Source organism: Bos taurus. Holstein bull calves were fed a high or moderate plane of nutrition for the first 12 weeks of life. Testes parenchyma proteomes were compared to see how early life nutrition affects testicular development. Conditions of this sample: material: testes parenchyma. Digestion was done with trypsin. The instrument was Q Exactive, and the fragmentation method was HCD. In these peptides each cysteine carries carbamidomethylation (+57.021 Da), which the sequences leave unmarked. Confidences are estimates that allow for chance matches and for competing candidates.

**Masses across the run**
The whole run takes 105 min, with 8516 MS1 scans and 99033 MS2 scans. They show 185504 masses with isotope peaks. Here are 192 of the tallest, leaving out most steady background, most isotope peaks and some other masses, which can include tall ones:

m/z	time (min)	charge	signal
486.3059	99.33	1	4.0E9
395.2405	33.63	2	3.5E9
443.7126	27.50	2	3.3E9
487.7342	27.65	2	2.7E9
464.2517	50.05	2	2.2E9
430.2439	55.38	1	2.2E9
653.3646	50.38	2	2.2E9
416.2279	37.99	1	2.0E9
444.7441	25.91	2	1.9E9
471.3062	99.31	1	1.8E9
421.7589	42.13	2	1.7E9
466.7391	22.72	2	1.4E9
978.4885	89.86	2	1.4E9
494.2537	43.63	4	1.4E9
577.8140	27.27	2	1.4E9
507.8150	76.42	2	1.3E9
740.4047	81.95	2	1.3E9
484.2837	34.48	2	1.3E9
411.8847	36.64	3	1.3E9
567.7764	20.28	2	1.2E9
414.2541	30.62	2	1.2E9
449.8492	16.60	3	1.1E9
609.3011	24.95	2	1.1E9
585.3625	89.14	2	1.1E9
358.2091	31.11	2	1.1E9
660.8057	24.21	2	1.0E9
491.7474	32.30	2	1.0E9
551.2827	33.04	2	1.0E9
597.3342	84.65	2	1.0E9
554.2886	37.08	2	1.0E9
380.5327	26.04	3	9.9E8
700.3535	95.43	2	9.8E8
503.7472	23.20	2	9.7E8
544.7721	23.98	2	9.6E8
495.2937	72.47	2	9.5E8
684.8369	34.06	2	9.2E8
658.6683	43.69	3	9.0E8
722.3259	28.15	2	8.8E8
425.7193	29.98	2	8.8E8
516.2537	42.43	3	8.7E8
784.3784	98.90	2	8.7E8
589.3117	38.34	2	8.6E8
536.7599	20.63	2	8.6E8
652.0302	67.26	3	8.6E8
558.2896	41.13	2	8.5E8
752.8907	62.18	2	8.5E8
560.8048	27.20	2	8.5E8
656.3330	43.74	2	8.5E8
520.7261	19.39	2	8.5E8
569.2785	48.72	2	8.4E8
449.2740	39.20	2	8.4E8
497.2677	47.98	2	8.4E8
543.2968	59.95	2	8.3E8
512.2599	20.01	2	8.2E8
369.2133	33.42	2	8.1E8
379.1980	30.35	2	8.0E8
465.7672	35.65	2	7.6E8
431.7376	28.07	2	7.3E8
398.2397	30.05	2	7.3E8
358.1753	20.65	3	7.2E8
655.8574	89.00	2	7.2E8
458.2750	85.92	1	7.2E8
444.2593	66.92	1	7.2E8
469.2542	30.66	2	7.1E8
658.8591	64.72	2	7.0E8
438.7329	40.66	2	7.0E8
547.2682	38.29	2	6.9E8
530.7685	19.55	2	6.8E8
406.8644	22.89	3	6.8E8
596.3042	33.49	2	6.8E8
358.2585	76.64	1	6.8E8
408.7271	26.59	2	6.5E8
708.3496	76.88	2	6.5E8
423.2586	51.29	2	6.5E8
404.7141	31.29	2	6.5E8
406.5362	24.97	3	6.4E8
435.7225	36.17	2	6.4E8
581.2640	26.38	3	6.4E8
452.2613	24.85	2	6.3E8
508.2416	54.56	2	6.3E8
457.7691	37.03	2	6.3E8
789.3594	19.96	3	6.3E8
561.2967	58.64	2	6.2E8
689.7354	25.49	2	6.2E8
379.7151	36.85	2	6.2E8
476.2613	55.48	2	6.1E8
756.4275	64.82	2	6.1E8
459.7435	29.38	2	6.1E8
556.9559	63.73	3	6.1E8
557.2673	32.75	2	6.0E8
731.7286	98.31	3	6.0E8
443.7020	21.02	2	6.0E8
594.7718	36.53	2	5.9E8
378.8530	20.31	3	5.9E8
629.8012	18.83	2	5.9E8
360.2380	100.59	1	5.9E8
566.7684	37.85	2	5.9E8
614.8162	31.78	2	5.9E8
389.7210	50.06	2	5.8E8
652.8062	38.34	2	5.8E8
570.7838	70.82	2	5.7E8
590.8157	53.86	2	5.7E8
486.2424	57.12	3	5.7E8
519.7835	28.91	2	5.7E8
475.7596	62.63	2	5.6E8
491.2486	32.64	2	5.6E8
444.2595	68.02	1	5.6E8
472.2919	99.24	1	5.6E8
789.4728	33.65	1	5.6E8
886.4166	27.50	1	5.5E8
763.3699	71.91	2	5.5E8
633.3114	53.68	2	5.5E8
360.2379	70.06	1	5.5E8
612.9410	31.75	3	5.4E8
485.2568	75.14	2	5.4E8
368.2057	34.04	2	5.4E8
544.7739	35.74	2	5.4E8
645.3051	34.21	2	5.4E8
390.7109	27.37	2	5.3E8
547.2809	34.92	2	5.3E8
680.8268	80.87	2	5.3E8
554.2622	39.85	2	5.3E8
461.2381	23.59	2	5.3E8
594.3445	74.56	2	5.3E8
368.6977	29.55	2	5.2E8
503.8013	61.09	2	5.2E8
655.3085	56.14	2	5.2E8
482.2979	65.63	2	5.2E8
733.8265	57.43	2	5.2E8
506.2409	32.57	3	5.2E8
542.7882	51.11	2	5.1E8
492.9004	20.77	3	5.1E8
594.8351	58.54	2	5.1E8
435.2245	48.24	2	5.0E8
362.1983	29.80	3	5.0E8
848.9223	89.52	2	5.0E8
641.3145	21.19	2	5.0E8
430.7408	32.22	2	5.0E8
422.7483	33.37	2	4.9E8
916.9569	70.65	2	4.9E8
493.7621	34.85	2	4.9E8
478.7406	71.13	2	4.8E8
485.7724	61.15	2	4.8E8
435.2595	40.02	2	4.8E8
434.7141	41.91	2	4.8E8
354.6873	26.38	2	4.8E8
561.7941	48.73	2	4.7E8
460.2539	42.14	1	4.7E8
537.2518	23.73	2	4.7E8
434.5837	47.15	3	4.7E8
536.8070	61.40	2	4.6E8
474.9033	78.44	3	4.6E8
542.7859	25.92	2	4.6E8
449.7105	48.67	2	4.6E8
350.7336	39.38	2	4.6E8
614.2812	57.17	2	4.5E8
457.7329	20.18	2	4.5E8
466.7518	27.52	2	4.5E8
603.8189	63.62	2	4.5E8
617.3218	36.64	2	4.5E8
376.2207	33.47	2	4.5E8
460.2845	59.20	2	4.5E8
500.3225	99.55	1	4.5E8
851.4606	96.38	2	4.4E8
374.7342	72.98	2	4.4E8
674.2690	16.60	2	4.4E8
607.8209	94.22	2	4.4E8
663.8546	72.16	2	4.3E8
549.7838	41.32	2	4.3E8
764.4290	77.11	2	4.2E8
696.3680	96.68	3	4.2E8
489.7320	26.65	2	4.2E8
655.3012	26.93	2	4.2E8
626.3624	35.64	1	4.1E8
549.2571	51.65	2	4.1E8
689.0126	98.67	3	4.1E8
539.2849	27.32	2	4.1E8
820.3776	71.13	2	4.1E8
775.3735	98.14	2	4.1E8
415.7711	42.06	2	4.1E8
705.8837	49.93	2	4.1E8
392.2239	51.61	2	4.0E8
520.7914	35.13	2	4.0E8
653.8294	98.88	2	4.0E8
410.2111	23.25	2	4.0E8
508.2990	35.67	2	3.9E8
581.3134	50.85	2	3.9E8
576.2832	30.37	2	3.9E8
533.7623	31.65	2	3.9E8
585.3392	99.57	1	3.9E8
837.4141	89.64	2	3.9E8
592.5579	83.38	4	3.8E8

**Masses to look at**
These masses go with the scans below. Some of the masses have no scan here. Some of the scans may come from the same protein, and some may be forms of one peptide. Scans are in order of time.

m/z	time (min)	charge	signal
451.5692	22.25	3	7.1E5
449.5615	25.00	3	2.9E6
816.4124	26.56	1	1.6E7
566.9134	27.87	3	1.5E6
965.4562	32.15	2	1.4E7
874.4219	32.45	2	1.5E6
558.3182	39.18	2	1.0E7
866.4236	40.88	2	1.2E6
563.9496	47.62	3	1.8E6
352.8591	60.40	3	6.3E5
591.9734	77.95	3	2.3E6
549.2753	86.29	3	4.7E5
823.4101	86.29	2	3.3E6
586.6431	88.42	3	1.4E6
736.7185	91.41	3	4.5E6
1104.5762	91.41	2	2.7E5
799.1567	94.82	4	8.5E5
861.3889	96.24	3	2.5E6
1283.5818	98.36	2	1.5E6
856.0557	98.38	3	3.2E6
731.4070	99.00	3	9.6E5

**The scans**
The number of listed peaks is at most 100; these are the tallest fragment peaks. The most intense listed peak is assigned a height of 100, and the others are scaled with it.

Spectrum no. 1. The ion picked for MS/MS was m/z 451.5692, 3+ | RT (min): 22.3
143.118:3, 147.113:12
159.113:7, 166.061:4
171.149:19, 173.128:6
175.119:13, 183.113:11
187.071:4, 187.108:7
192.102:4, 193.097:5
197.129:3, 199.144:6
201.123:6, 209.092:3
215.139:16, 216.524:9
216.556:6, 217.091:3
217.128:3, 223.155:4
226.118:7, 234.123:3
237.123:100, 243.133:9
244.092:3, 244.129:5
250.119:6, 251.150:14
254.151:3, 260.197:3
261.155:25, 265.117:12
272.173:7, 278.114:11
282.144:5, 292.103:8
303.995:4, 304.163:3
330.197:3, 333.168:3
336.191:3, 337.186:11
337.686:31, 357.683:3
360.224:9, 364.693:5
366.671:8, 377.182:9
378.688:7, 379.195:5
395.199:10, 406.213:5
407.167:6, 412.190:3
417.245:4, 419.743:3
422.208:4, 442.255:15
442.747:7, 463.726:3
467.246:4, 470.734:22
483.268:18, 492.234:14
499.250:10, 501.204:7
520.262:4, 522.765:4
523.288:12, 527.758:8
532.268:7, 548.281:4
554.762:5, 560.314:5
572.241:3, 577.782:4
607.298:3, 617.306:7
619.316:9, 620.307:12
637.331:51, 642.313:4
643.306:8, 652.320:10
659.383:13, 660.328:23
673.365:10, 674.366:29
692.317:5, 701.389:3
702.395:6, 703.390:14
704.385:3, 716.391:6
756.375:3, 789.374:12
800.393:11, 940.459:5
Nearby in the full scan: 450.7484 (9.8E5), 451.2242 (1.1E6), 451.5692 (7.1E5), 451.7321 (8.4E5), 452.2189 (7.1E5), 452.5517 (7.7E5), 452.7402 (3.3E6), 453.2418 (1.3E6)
Best hit: VVDVPSHASQSAR (confidence 0.90)
Fragment matches: 470.734 (y9²⁺); 171.149 (a2); 175.119 (y1); 619.316 (y6); 378.688 (y7²⁺); 199.144 (b2); 940.459 (y9); 577.782 (y11²⁺); 548.281 (y5); 422.208 (y8²⁺); 756.375 (y7)
Looks chimeric with: TYNYVNK/2 at m/z 451.22, with 147.113 (y1); 261.155 (y2); 265.117 (b2); 360.224 (y3); 523.288 (y4); 637.331 (y5); 800.393 (y6)

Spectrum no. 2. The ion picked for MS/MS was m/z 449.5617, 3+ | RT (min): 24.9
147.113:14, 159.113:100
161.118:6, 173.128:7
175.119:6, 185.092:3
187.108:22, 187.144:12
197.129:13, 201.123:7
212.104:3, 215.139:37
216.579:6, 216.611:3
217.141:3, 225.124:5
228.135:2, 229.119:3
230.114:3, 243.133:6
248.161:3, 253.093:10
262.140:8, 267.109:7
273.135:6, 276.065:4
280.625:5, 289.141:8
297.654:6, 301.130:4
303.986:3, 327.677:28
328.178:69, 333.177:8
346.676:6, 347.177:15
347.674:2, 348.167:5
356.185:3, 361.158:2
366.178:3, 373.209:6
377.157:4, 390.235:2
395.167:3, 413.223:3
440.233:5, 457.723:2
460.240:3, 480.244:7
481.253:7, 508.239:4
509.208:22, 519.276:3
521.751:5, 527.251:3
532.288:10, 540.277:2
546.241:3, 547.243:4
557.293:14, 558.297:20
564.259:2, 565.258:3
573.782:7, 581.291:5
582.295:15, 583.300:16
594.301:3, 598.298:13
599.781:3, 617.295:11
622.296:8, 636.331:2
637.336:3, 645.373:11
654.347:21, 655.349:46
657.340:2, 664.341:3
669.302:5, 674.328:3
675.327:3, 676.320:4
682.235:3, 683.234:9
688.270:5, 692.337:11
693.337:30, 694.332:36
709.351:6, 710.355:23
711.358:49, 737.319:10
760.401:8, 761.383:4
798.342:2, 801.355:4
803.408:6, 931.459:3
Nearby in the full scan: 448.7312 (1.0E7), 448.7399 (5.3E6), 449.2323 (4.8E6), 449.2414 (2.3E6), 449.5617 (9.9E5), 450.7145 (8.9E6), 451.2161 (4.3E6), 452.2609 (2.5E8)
Best hit: LSSQQFHEAATK (confidence 0.90)
Fragment matches: 187.108 (y4-NH3²⁺); 147.113 (y1); 617.295 (y11²⁺); 201.123 (b2); 573.782 (y10²⁺); 173.128 (a2); 373.209 (y4-NH3); 803.408 (y7); 521.751 (y9-NH3²⁺); 248.161 (y2); 931.459 (y8); 519.276 (y5); 527.251 (b5-NH3); 390.235 (y4); 457.723 (y8-NH3²⁺)

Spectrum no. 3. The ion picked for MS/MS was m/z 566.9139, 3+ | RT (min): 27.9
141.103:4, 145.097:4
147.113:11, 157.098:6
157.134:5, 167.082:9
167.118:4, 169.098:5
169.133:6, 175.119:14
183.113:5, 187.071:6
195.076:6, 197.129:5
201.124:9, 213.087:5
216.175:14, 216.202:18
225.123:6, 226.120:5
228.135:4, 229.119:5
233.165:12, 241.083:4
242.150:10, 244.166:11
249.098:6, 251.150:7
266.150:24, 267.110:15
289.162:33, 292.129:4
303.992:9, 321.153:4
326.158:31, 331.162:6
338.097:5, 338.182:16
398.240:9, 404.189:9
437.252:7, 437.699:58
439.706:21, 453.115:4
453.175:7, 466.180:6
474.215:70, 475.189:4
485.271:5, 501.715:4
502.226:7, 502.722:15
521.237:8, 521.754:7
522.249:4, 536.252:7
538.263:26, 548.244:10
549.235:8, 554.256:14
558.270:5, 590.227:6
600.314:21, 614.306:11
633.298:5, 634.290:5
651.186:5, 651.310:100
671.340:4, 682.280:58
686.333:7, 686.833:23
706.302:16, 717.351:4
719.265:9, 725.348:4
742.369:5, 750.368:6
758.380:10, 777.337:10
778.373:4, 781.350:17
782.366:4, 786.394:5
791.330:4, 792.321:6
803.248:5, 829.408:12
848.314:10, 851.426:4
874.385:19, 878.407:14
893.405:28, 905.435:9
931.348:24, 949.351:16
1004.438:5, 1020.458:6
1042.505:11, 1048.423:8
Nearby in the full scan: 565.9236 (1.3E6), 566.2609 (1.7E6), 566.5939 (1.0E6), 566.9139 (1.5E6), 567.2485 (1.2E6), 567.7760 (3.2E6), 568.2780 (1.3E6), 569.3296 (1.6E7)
Best hit: KCGEDEETVPSEYR (confidence 0.99)
Fragment matches: 651.310 (y5); 326.158 (y5²⁺); 931.348 (b8-H2O); 949.351 (b8); 338.182 (y2); 175.119 (y1); 554.256 (y4); 848.314 (b7); 719.265 (b6); 1048.423 (b9); 536.252 (y4-H2O); 750.368 (y6); 466.180 (b8-H2O²⁺); 590.227 (b5); 634.290 (y5-NH3); 633.298 (y5-H2O); 851.426 (y7); 321.153 (y2-NH3)
Looks chimeric with: LDYQESPPGK/2 at m/z 567.28, with 147.113 (y1); 229.119 (b2); 398.240 (y4); 485.271 (y5); 742.369 (y7); 905.435 (y8); 1020.458 (y9)

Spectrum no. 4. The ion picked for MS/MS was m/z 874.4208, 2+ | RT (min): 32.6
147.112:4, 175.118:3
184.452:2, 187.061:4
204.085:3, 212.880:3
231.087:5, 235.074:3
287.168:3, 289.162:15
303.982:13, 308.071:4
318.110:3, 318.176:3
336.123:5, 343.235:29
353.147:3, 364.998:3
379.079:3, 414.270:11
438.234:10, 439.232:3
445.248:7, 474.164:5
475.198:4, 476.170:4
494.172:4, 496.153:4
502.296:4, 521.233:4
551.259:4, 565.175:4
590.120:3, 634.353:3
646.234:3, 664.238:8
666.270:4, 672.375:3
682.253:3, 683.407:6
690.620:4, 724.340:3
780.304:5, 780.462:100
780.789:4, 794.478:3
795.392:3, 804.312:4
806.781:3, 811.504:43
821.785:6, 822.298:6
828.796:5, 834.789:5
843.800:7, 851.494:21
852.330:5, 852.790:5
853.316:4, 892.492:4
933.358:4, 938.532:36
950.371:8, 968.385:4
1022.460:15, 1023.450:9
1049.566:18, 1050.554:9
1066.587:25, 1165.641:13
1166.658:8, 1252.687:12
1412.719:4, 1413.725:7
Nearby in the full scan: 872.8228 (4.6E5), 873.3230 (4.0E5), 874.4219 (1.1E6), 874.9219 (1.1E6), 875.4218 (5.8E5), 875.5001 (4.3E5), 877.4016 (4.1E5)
Best hit: TSM(ox)CSVQSAPPTAAPVK (confidence 0.99)
Fragment matches: 780.462 (y8); 938.532 (y10); 343.235 (y3); 1066.587 (y11); 851.494 (y9); 1049.566 (y11-NH3); 1252.687 (y13); 414.270 (y4); 438.234 (int. PPTAA); 950.371 (b9-H2O); 664.238 (b6-H2O); 1413.725 (y14 isotope); 683.407 (y7); 336.123 (b3); 968.385 (b9); 1412.719 (y14); 496.153 (b4); 565.175 (b5-H2O); 308.071 (int. M(ox)C); 147.112 (y1); 475.198 (int. CSVQ); 494.172 (int. M(ox)CSV); 682.253 (b6); 235.074 (int. SM(ox)); 318.110 (b3-H2O)

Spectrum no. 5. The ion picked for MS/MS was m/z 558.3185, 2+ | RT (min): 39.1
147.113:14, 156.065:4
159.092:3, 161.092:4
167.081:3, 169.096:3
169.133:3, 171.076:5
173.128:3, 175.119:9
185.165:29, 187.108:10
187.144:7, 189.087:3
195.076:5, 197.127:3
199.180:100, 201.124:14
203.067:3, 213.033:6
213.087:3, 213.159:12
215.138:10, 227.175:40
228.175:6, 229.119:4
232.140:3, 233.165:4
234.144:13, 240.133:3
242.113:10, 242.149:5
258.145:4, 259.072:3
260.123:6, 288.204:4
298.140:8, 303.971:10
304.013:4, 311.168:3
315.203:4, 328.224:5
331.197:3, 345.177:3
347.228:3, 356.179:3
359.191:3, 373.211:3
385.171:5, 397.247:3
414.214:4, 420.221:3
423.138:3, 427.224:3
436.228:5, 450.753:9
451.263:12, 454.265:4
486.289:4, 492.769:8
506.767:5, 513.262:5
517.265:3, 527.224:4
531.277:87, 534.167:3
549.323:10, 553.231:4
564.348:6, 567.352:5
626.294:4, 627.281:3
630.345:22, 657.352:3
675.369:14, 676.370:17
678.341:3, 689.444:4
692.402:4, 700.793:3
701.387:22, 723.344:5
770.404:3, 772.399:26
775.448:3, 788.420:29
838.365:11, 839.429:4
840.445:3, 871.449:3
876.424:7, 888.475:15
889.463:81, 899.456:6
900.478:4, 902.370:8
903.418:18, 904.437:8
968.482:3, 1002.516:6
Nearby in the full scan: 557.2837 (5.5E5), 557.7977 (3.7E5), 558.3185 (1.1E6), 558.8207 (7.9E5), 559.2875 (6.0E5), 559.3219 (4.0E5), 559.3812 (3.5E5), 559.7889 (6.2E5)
Best hit: LLTSAVPAESK (confidence 0.99)
Fragment matches: 199.180 (a2); 531.277 (y5); 889.463 (y9); 227.175 (b2); 788.420 (y8); 630.345 (y6); 701.387 (y7); 147.113 (y1); 234.144 (y2); 242.113 (int. TSA-H2O); 215.138 (int. LT); 298.140 (int. PAE); 492.769 (y10-H2O²⁺); 187.144 (int. LT-CO); 260.123 (int. TSA); 385.171 (int. PAES); 328.224 (b3); 171.076 (int. TS-H2O); 513.262 (y5-H2O); 436.228 (y9-H2O²⁺); 567.352 (b6-H2O); 161.092 (int. TS-CO); 258.145 (int. SAV); 486.289 (b5); 359.191 (int. TSAV); 189.087 (int. TS); 197.127 (int. VP); 169.096 (int. PA); 770.404 (y8-H2O); 373.211 (int. LTSA); 397.247 (b4-H2O); 345.177 (y3-H2O); 871.449 (y9-H2O); 169.133 (int. VP-CO); 240.133 (int. SAV-H2O)

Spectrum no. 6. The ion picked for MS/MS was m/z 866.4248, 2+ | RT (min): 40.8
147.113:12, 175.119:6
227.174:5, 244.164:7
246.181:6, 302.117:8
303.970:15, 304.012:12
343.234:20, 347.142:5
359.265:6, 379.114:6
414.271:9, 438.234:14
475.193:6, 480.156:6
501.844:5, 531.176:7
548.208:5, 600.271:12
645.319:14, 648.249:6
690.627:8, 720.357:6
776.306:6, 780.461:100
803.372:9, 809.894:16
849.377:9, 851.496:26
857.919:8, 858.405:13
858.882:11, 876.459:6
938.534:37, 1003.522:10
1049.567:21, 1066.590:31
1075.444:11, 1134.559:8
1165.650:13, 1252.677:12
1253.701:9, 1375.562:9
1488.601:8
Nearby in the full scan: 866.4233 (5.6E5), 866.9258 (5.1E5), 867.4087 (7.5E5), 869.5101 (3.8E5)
Relative to scan 4, this peptide measures about 15.99 Da lighter. The peaks in common include scan 4's y1, y3, y4, y8, y9, y10 and y11. Shifted by that mass: scan 4's b4 to 480.156.
Best hit: TSMCSVQSAPPTAAPVK (confidence 0.99)
Fragment matches: 780.461 (y8); 938.534 (y10); 1066.590 (y11); 851.496 (y9); 1049.567 (y11-NH3); 343.234 (y3); 438.234 (int. PPTAA); 1165.650 (y12); 147.113 (y1); 414.271 (y4); 302.117 (b3-H2O); 776.306 (b7-H2O); 480.156 (b4); 648.249 (b6-H2O); 246.181 (y2)

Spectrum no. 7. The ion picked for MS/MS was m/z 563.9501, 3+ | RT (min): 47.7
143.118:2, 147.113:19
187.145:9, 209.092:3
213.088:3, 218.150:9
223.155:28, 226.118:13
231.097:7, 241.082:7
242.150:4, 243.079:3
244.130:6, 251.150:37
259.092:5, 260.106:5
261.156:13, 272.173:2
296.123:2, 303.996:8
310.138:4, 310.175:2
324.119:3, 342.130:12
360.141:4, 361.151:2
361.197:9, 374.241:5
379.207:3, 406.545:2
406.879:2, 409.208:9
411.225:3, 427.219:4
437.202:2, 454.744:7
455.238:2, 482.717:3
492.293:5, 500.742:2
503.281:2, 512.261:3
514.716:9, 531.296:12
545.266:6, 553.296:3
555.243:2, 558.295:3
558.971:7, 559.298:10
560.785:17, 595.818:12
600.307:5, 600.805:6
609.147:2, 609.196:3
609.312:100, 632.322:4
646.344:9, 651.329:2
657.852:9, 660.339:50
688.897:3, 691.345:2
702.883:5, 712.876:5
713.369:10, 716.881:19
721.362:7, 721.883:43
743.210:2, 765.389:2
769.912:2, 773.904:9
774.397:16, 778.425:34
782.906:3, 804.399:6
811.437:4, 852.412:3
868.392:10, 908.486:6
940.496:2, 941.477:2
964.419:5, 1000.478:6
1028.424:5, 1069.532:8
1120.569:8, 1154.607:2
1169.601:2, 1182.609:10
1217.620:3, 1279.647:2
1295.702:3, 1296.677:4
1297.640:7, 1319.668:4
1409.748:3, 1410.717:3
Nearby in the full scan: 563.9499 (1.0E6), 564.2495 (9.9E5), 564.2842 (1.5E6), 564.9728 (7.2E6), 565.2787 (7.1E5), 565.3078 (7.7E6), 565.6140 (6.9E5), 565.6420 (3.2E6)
Best hit: EETIPPDYRLEEAK (confidence 0.99)
Fragment matches: 609.312 (y10²⁺); 147.113 (y1); 560.785 (y9²⁺); 342.130 (b3-H2O); 218.150 (y2); 1120.569 (y9); 454.744 (y7²⁺); 241.082 (b2-H2O); 231.097 (a2); 908.486 (y7); 600.805 (y10-NH3²⁺); 600.307 (y10-H2O²⁺); 259.092 (b2); 360.141 (b3); 310.138 (int. PPD); 512.261 (y8²⁺); 1217.620 (y10)
Looks chimeric with: VCM(ox)YFTYK/2 at m/z 564.25, with 260.106 (b2); 310.175 (y2); 411.225 (y3); 558.295 (y4); 868.392 (y6); 1028.424 (y7)

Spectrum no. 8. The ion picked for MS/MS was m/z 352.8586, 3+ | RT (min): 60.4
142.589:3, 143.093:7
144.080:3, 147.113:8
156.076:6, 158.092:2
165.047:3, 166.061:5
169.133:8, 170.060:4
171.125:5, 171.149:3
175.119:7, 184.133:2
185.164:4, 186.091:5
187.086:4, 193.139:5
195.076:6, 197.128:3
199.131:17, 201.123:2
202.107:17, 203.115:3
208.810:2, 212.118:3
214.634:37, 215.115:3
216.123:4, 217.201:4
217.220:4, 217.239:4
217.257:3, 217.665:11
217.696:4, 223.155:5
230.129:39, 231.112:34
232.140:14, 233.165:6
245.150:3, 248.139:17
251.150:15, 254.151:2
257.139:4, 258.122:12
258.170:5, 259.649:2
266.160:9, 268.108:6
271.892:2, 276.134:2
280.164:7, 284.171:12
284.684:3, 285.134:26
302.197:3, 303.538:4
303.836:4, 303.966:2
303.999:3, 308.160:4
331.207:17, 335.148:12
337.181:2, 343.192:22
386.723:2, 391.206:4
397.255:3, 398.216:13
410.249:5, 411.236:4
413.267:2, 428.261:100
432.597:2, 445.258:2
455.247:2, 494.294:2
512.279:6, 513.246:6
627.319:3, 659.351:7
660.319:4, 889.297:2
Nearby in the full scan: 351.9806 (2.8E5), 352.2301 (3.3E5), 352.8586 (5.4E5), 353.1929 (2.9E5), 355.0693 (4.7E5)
Best hit: FHLFDIHK (confidence 0.99)
Fragment matches: 285.134 (b2); 199.131 (y3²⁺); 398.216 (b3); 284.171 (y2); 266.160 (y2-H2O); 147.113 (y1); 659.351 (y5); 512.279 (y4); 303.836 (y7³⁺); 660.319 (b5); 257.139 (a2); 397.255 (y3); 142.589 (y2²⁺); 386.723 (y6²⁺); 455.247 (y7²⁺)

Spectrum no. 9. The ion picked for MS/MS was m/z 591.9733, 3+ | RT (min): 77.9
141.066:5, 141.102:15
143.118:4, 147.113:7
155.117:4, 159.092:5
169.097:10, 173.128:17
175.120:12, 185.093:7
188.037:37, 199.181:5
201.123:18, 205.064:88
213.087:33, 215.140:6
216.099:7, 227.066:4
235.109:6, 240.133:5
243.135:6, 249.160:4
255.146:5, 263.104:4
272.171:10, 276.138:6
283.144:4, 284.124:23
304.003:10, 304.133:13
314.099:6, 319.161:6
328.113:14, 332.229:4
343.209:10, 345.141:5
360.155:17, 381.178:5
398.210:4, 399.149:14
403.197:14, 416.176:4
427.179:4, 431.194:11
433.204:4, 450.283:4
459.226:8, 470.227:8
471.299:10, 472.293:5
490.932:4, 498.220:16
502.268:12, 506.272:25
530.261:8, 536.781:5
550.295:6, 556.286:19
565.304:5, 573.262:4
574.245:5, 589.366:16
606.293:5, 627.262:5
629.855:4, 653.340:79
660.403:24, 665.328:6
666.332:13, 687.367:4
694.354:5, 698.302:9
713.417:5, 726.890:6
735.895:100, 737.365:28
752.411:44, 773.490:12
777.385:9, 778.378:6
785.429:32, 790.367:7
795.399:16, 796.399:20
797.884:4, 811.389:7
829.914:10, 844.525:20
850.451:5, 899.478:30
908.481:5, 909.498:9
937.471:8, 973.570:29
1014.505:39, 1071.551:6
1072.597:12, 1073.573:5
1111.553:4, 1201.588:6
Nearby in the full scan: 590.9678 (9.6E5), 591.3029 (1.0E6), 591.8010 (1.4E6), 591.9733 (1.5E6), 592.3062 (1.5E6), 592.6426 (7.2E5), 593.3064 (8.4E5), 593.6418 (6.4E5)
Best hit: GM(ox)VPDDAVEALAGSLGKK (confidence 0.99)
Fragment matches: 735.895 (y15²⁺); 205.064 (b2); 785.429 (y16²⁺); 973.570 (y10); 660.403 (y7); 844.525 (y9); 589.366 (y6); 498.220 (int. PDDAV); 399.149 (int. PDDA); 328.113 (int. PDD); 304.133 (b3); 773.490 (y8); 216.099 (int. AGS); 147.113 (y1); 726.890 (y15-H2O²⁺); 276.138 (a3); 627.262 (int. PDDAVE); 141.066 (b2-CH4SO); 240.133 (b3-CH4SO); 687.367 (y14²⁺); 490.932 (y15³⁺); 332.229 (y3); 629.855 (y13²⁺)
Looks chimeric with: APDFVFYAPR/2 at m/z 591.80, with 169.097 (b2); 175.120 (y1); 272.171 (y2); 284.124 (b3); 343.209 (y3); 431.194 (b4); 506.272 (y4); 530.261 (b5); 653.340 (y5); 752.411 (y6); 899.478 (y7); 1014.505 (y8); 1111.553 (y9)

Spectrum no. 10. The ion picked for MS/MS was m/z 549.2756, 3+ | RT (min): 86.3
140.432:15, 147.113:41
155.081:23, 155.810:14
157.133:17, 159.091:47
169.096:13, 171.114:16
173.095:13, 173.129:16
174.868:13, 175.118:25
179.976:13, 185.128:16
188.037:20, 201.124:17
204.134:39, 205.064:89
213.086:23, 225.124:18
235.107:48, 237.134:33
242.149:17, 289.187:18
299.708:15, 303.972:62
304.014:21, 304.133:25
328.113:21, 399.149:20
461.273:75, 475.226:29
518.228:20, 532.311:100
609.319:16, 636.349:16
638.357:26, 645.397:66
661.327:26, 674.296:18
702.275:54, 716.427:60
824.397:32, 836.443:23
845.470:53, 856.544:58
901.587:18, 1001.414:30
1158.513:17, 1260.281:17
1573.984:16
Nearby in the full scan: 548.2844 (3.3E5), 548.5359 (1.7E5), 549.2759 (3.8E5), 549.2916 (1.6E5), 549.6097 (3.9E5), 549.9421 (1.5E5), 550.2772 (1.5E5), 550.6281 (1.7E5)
Compared with scan 9, the neutral mass is about 128.09 Da lighter. Recurring here: that scan's b2, b3 and y1. Moved by the same mass: that scan's y3 to 204.134 (y2 here), y6 to 461.273 (y5 here), y7 to 532.311 (y6 here), y8 to 645.397 (y7 here), y9 to 716.427 (y8 here).
Best hit: GM(ox)VPDDAVEALAGSLGK (confidence 0.99)
Fragment matches: 532.311 (y6); 205.064 (b2); 461.273 (y5); 645.397 (y7); 716.427 (y8); 702.275 (b7); 845.470 (y9); 147.113 (y1); 204.134 (y2); 1001.414 (b10); 304.133 (b3); 213.086 (int. PD); 328.113 (int. PDD); 399.149 (int. PDDA); 242.149 (int. LAG); 201.124 (int. SL); 157.133 (int. AL-CO); 173.129 (int. SL-CO); 171.114 (int. AV); 185.128 (int. AL)

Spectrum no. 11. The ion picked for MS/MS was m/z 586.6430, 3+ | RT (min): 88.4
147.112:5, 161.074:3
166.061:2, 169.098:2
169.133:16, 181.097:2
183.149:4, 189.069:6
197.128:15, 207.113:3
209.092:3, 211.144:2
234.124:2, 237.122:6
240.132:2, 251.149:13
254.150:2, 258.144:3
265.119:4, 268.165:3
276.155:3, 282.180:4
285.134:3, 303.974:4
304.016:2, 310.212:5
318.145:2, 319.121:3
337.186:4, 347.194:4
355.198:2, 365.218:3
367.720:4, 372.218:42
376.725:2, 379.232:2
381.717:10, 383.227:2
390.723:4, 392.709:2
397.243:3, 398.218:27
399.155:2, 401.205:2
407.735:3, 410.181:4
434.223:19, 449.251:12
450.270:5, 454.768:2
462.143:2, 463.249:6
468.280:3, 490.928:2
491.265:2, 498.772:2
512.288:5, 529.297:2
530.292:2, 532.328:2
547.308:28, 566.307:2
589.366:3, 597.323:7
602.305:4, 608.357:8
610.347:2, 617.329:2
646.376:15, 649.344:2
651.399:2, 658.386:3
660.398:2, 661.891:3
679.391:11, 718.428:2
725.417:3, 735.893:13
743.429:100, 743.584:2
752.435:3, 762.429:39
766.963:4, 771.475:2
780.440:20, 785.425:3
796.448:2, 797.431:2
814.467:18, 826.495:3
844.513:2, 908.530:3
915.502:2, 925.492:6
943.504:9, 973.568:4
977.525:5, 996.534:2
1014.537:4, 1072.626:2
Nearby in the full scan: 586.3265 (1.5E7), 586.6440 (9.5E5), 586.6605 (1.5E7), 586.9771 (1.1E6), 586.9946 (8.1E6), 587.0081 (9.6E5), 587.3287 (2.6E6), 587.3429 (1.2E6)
Compared with scan 9, the neutral mass is about 15.99 Da lighter. Recurring here: scan 9's y1, y6, y7, y10, y15²⁺, y15³⁺ and y16²⁺. Shifted by that mass: scan 9's b2 to 189.069.
Best hit: GMVPDDAVEALAGSLGKK (confidence 0.90)
Fragment matches: 735.893 (y15²⁺); 189.069 (b2); 147.112 (y1); 973.568 (y10); 161.074 (a2); 785.425 (y16²⁺); 589.366 (y6); 491.265 (y15³⁺ isotope); 660.398 (y7); 490.928 (y15³⁺); 1072.626 (y11)
Looks chimeric with: IHFPLATYAPVISAEK/3 at m/z 586.33, with 251.149 (b2); 276.155 (y2); 347.194 (y3); 398.218 (b3); 434.223 (y4); 547.308 (y5); 608.357 (b5); 646.376 (y6); 679.391 (b6); 743.429 (y7); 780.440 (b7); 814.467 (y8); 943.504 (b8); 977.525 (y9); 1014.537 (b9)

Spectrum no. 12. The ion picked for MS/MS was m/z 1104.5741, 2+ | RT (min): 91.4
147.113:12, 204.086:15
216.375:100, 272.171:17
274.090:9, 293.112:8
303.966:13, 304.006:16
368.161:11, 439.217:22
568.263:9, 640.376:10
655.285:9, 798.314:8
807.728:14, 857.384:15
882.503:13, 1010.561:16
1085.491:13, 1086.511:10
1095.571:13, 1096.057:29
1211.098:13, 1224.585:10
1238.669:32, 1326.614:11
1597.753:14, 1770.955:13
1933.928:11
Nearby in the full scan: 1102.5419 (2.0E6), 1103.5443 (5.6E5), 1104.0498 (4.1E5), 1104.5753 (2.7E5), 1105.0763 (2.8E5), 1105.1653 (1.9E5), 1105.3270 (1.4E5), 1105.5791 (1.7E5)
Best hit: RIQEIIEQLDITTSEYEK (confidence 0.99)
Fragment matches: 1238.669 (b10); 1096.057 (p-NH3²⁺); 439.217 (y3); 1010.561 (b8); 857.384 (y7); 1085.491 (y9); 882.503 (b7); 1095.571 (p-H2O²⁺); 147.113 (y1); 640.376 (b5); 655.285 (y5); 568.263 (y4)

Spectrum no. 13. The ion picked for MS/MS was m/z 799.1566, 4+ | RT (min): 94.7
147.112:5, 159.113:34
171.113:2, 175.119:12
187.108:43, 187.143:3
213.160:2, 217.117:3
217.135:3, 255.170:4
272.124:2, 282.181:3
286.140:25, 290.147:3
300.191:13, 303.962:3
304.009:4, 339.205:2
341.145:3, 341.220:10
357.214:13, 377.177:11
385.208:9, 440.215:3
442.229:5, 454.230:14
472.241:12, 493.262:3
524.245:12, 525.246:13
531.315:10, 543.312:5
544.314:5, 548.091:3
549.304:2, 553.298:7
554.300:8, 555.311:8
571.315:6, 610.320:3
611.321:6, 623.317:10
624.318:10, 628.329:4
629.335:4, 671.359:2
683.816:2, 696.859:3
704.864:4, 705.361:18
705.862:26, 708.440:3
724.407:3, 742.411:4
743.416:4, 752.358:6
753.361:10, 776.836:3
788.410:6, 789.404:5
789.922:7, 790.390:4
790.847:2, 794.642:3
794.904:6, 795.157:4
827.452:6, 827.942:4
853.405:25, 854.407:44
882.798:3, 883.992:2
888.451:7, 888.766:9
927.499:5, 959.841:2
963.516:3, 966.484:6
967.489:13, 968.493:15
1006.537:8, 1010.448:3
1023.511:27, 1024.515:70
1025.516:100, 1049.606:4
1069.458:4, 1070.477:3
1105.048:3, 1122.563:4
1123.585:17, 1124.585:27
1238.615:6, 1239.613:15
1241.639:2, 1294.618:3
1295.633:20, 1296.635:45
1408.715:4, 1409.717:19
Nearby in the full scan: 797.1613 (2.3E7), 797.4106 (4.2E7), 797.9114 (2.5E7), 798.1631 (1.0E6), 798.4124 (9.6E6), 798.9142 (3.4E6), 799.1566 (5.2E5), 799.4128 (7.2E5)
Best hit: DAMTEHALEALSASLGTRKPEPELDPSSIK (confidence 0.90)
Fragment matches: 968.493 (y9-NH3); 531.315 (y5); 1006.537 (y19²⁺); 789.922 (y14-H2O²⁺); 827.452 (y15²⁺); 794.904 (p-NH3⁴⁺); 927.499 (y17²⁺); 147.112 (y1); 1069.458 (b10); 795.157 (p-NH3⁴⁺ isotope); 628.329 (y6-H2O); 493.262 (y9²⁺); 882.798 (y25³⁺); 794.642 (p-H2O⁴⁺); 1105.048 (b21²⁺); 883.992 (y16²⁺); 671.359 (y19³⁺)

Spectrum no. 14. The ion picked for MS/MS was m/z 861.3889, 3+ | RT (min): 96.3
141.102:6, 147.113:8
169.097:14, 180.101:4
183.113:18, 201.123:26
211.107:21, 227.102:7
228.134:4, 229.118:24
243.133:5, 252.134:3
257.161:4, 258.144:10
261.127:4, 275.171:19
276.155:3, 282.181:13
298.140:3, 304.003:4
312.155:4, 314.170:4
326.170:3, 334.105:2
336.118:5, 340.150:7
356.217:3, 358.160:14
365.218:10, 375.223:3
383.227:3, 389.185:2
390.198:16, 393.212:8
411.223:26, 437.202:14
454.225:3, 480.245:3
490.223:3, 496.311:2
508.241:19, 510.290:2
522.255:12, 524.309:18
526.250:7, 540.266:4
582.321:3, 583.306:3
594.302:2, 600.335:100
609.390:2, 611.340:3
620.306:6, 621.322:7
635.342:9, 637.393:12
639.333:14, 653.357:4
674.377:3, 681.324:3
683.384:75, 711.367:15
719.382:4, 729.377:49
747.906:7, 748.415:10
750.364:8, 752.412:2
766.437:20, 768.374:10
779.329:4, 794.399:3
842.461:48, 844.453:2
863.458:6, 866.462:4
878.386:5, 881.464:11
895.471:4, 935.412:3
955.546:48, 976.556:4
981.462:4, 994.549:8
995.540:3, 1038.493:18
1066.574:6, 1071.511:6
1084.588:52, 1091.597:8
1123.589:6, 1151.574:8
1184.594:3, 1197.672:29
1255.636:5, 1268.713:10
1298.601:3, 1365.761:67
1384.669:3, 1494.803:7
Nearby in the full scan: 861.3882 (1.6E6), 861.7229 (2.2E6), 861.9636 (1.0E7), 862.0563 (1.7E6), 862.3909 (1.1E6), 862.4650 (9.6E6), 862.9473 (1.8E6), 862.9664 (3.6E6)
Best hit: IM(ox)QSSSEVGYDAM(ox)LGDFVNMVEK (confidence 0.90)
Fragment matches: 1038.493 (y9); 258.144 (y2-H2O); 1151.574 (y10); 147.113 (y1); 620.306 (y5); 878.386 (b8); 261.127 (b2); 779.329 (b7); 719.382 (y6); 981.462 (y8); 375.223 (y3); 935.412 (b9); 1298.601 (y11); 276.155 (y2); 389.185 (b3)
Looks chimeric with: EVEPALELLEPIDQK/2 at m/z 861.96, with 229.118 (b2); 275.171 (y2); 358.160 (b3); 390.198 (y3); 526.250 (b5); 600.335 (y5); 639.333 (b6); 729.377 (y6); 768.374 (b7); 842.461 (y7); 881.464 (b8); 955.546 (y8); 994.549 (b9); 1084.588 (y9); 1123.589 (b10); 1197.672 (y10); 1268.713 (y11); 1365.761 (y12); 1494.803 (y13)

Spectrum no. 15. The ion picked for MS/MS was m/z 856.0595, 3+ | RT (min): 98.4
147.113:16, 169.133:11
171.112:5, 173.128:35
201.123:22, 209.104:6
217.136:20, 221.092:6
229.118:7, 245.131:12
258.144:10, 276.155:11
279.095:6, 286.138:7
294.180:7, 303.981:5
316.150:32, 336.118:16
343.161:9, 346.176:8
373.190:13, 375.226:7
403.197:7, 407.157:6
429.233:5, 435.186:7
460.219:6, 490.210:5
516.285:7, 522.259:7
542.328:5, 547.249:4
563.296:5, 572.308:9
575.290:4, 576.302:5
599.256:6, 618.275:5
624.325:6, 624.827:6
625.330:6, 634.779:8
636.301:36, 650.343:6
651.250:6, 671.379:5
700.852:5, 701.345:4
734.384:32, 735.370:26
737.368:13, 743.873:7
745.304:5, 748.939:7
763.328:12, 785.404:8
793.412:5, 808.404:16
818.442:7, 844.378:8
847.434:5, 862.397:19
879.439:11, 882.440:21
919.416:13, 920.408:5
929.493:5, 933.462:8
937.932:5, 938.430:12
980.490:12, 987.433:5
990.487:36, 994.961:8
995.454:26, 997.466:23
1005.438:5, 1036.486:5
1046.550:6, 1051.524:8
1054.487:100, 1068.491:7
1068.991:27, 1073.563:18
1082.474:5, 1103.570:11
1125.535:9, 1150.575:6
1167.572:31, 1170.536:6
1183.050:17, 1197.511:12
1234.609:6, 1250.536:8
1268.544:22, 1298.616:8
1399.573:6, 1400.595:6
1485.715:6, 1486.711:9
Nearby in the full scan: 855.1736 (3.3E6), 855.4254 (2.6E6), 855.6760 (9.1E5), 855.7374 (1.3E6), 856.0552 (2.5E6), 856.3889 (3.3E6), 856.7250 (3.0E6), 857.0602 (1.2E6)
Against scan 14, this peptide measures about 15.99 Da lighter. Shared peaks include scan 14's y1, y2, y3 and y11. Shifted by that mass: scan 14's b2 to 245.131, b3 to 373.190, b7 to 763.328, b8 to 862.397, b9 to 919.416.
Best hit: IMQSSSEVGYDAMLGDFVNM(ox)VEK (confidence 0.99)
Fragment matches: 1054.487 (y9); 636.301 (y5); 990.487 (y9-CH4SO); 316.150 (int. SEV); 1167.572 (y10); 735.370 (y6); 997.466 (y8); 1268.544 (b12); 201.123 (int. EV-CO); 882.440 (y7); 217.136 (a2); 862.397 (b8); 147.113 (y1); 336.118 (int. GYD); 373.190 (b3); 919.416 (b9); 245.131 (b2); 1197.511 (b11); 763.328 (b7); 1103.570 (y10-CH4SO); 276.155 (y2); 258.144 (y2-H2O); 933.462 (y8-CH4SO); 1298.616 (y11); 1250.536 (b12-H2O); 844.378 (b8-H2O); 522.259 (y4); 435.186 (int. VGYD); 375.226 (y3); 818.442 (y7-CH4SO); 229.118 (int. EV); 286.138 (int. EVG); 407.157 (int. GYDA); 279.095 (int. YD); 1399.573 (b13); 460.219 (b4); 1234.609 (y11-CH4SO); 221.092 (int. GY); 171.112 (int. LG); 1082.474 (b10); 547.249 (b5)
Looks chimeric with: LCYVALDFEQEM(ox)ATAASSSSLEK/3 at m/z 856.06, with 737.368 (y7); 808.404 (y8); 879.439 (y9); 980.490 (y10); 1051.524 (y11)

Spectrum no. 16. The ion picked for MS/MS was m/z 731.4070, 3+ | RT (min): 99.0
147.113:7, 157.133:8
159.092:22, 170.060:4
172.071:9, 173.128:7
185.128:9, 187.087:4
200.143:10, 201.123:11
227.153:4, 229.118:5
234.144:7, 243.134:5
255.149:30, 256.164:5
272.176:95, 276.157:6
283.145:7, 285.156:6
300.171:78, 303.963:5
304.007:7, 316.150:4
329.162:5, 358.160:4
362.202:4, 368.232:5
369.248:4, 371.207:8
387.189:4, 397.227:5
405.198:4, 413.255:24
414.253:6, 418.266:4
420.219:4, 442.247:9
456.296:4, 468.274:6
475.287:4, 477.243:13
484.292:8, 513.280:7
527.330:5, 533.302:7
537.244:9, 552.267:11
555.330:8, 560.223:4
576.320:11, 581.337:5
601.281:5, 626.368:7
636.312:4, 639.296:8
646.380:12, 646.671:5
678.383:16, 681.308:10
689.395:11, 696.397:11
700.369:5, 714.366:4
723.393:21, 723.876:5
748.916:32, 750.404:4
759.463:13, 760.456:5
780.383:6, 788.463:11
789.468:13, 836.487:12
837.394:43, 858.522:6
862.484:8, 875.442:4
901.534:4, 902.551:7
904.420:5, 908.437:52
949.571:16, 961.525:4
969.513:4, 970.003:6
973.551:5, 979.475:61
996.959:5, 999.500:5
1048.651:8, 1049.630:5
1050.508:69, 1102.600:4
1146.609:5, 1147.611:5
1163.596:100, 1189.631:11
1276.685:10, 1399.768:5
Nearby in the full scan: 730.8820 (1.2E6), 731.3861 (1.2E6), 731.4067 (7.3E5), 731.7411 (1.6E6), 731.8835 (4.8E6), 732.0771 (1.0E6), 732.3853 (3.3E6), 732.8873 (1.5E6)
Best hit: EVKEPLPPLSEDVLLDALSK (confidence 0.90)
Fragment matches: 748.916 (y14²⁺); 678.383 (b6-H2O); 759.463 (y7); 646.380 (y6); 201.123 (a2); 696.397 (b6); 1189.631 (y11); 234.144 (y2); 147.113 (y1); 533.302 (y5); 858.522 (y8); 229.118 (b2); 1399.768 (y13); 973.551 (y9); 397.227 (b7²⁺); 418.266 (y4); 1102.600 (y10)
Looks chimeric with: WLLAAAGVEFEEK/2 at m/z 731.88, with 276.157 (y2); 300.171 (b2); 405.198 (y3); 413.255 (b3); 484.292 (b4); 552.267 (y4); 555.330 (b5); 626.368 (b6); 681.308 (y5); 780.383 (y6); 837.394 (y7); 908.437 (y8); 979.475 (y9); 1050.508 (y10); 1163.596 (y11); 1276.685 (y12)

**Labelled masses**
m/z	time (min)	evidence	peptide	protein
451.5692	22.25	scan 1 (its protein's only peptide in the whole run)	VVDVPSHASQSAR	ATN1 (rests on one peptide)
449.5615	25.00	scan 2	LSSQQFHEAATK	CHCHD6
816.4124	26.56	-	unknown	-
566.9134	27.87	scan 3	KCGEDEETVPSEYR	CAST
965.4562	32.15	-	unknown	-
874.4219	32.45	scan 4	TSM(ox)CSVQSAPPTAAPVK	CAST
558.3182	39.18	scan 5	LLTSAVPAESK	CAST
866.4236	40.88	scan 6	TSMCSVQSAPPTAAPVK	CAST
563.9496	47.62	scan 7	EETIPPDYRLEEAK	CAST
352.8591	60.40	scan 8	FHLFDIHK	POMK
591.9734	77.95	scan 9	GM(ox)VPDDAVEALAGSLGKK	CAST
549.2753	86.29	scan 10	GM(ox)VPDDAVEALAGSLGK	CAST
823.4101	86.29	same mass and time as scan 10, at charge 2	GM(ox)VPDDAVEALAGSLGK	CAST
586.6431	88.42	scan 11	GMVPDDAVEALAGSLGKK	CAST
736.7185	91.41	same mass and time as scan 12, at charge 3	RIQEIIEQLDITTSEYEK	HSPD1
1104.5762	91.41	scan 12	RIQEIIEQLDITTSEYEK	HSPD1
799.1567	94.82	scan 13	DAMTEHALEALSASLGTRKPEPELDPSSIK	CAST
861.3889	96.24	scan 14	IM(ox)QSSSEVGYDAM(ox)LGDFVNMVEK	HSPD1
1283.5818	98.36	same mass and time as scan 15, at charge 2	IMQSSSEVGYDAMLGDFVNM(ox)VEK	HSPD1
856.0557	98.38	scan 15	IMQSSSEVGYDAMLGDFVNM(ox)VEK	HSPD1
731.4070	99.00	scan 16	EVKEPLPPLSEDVLLDALSK	CAST

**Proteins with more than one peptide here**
- Scans 3, 4, 5, 6, 7, 9, 10, 11, 13 and 16: 8 peptides of Calpastatin (CAST, A0A3Q1LI46). These scans cover residues 265-275, 417-446, 460-473, 543-577, 607-620 and 631-650 of its 848 residues.
- Scans 12, 14 and 15: 2 peptides of 60 kDa heat shock protein, mitochondrial (HSPD1, P31081). These scans cover residues 370-387 and 494-516 of its 573 residues.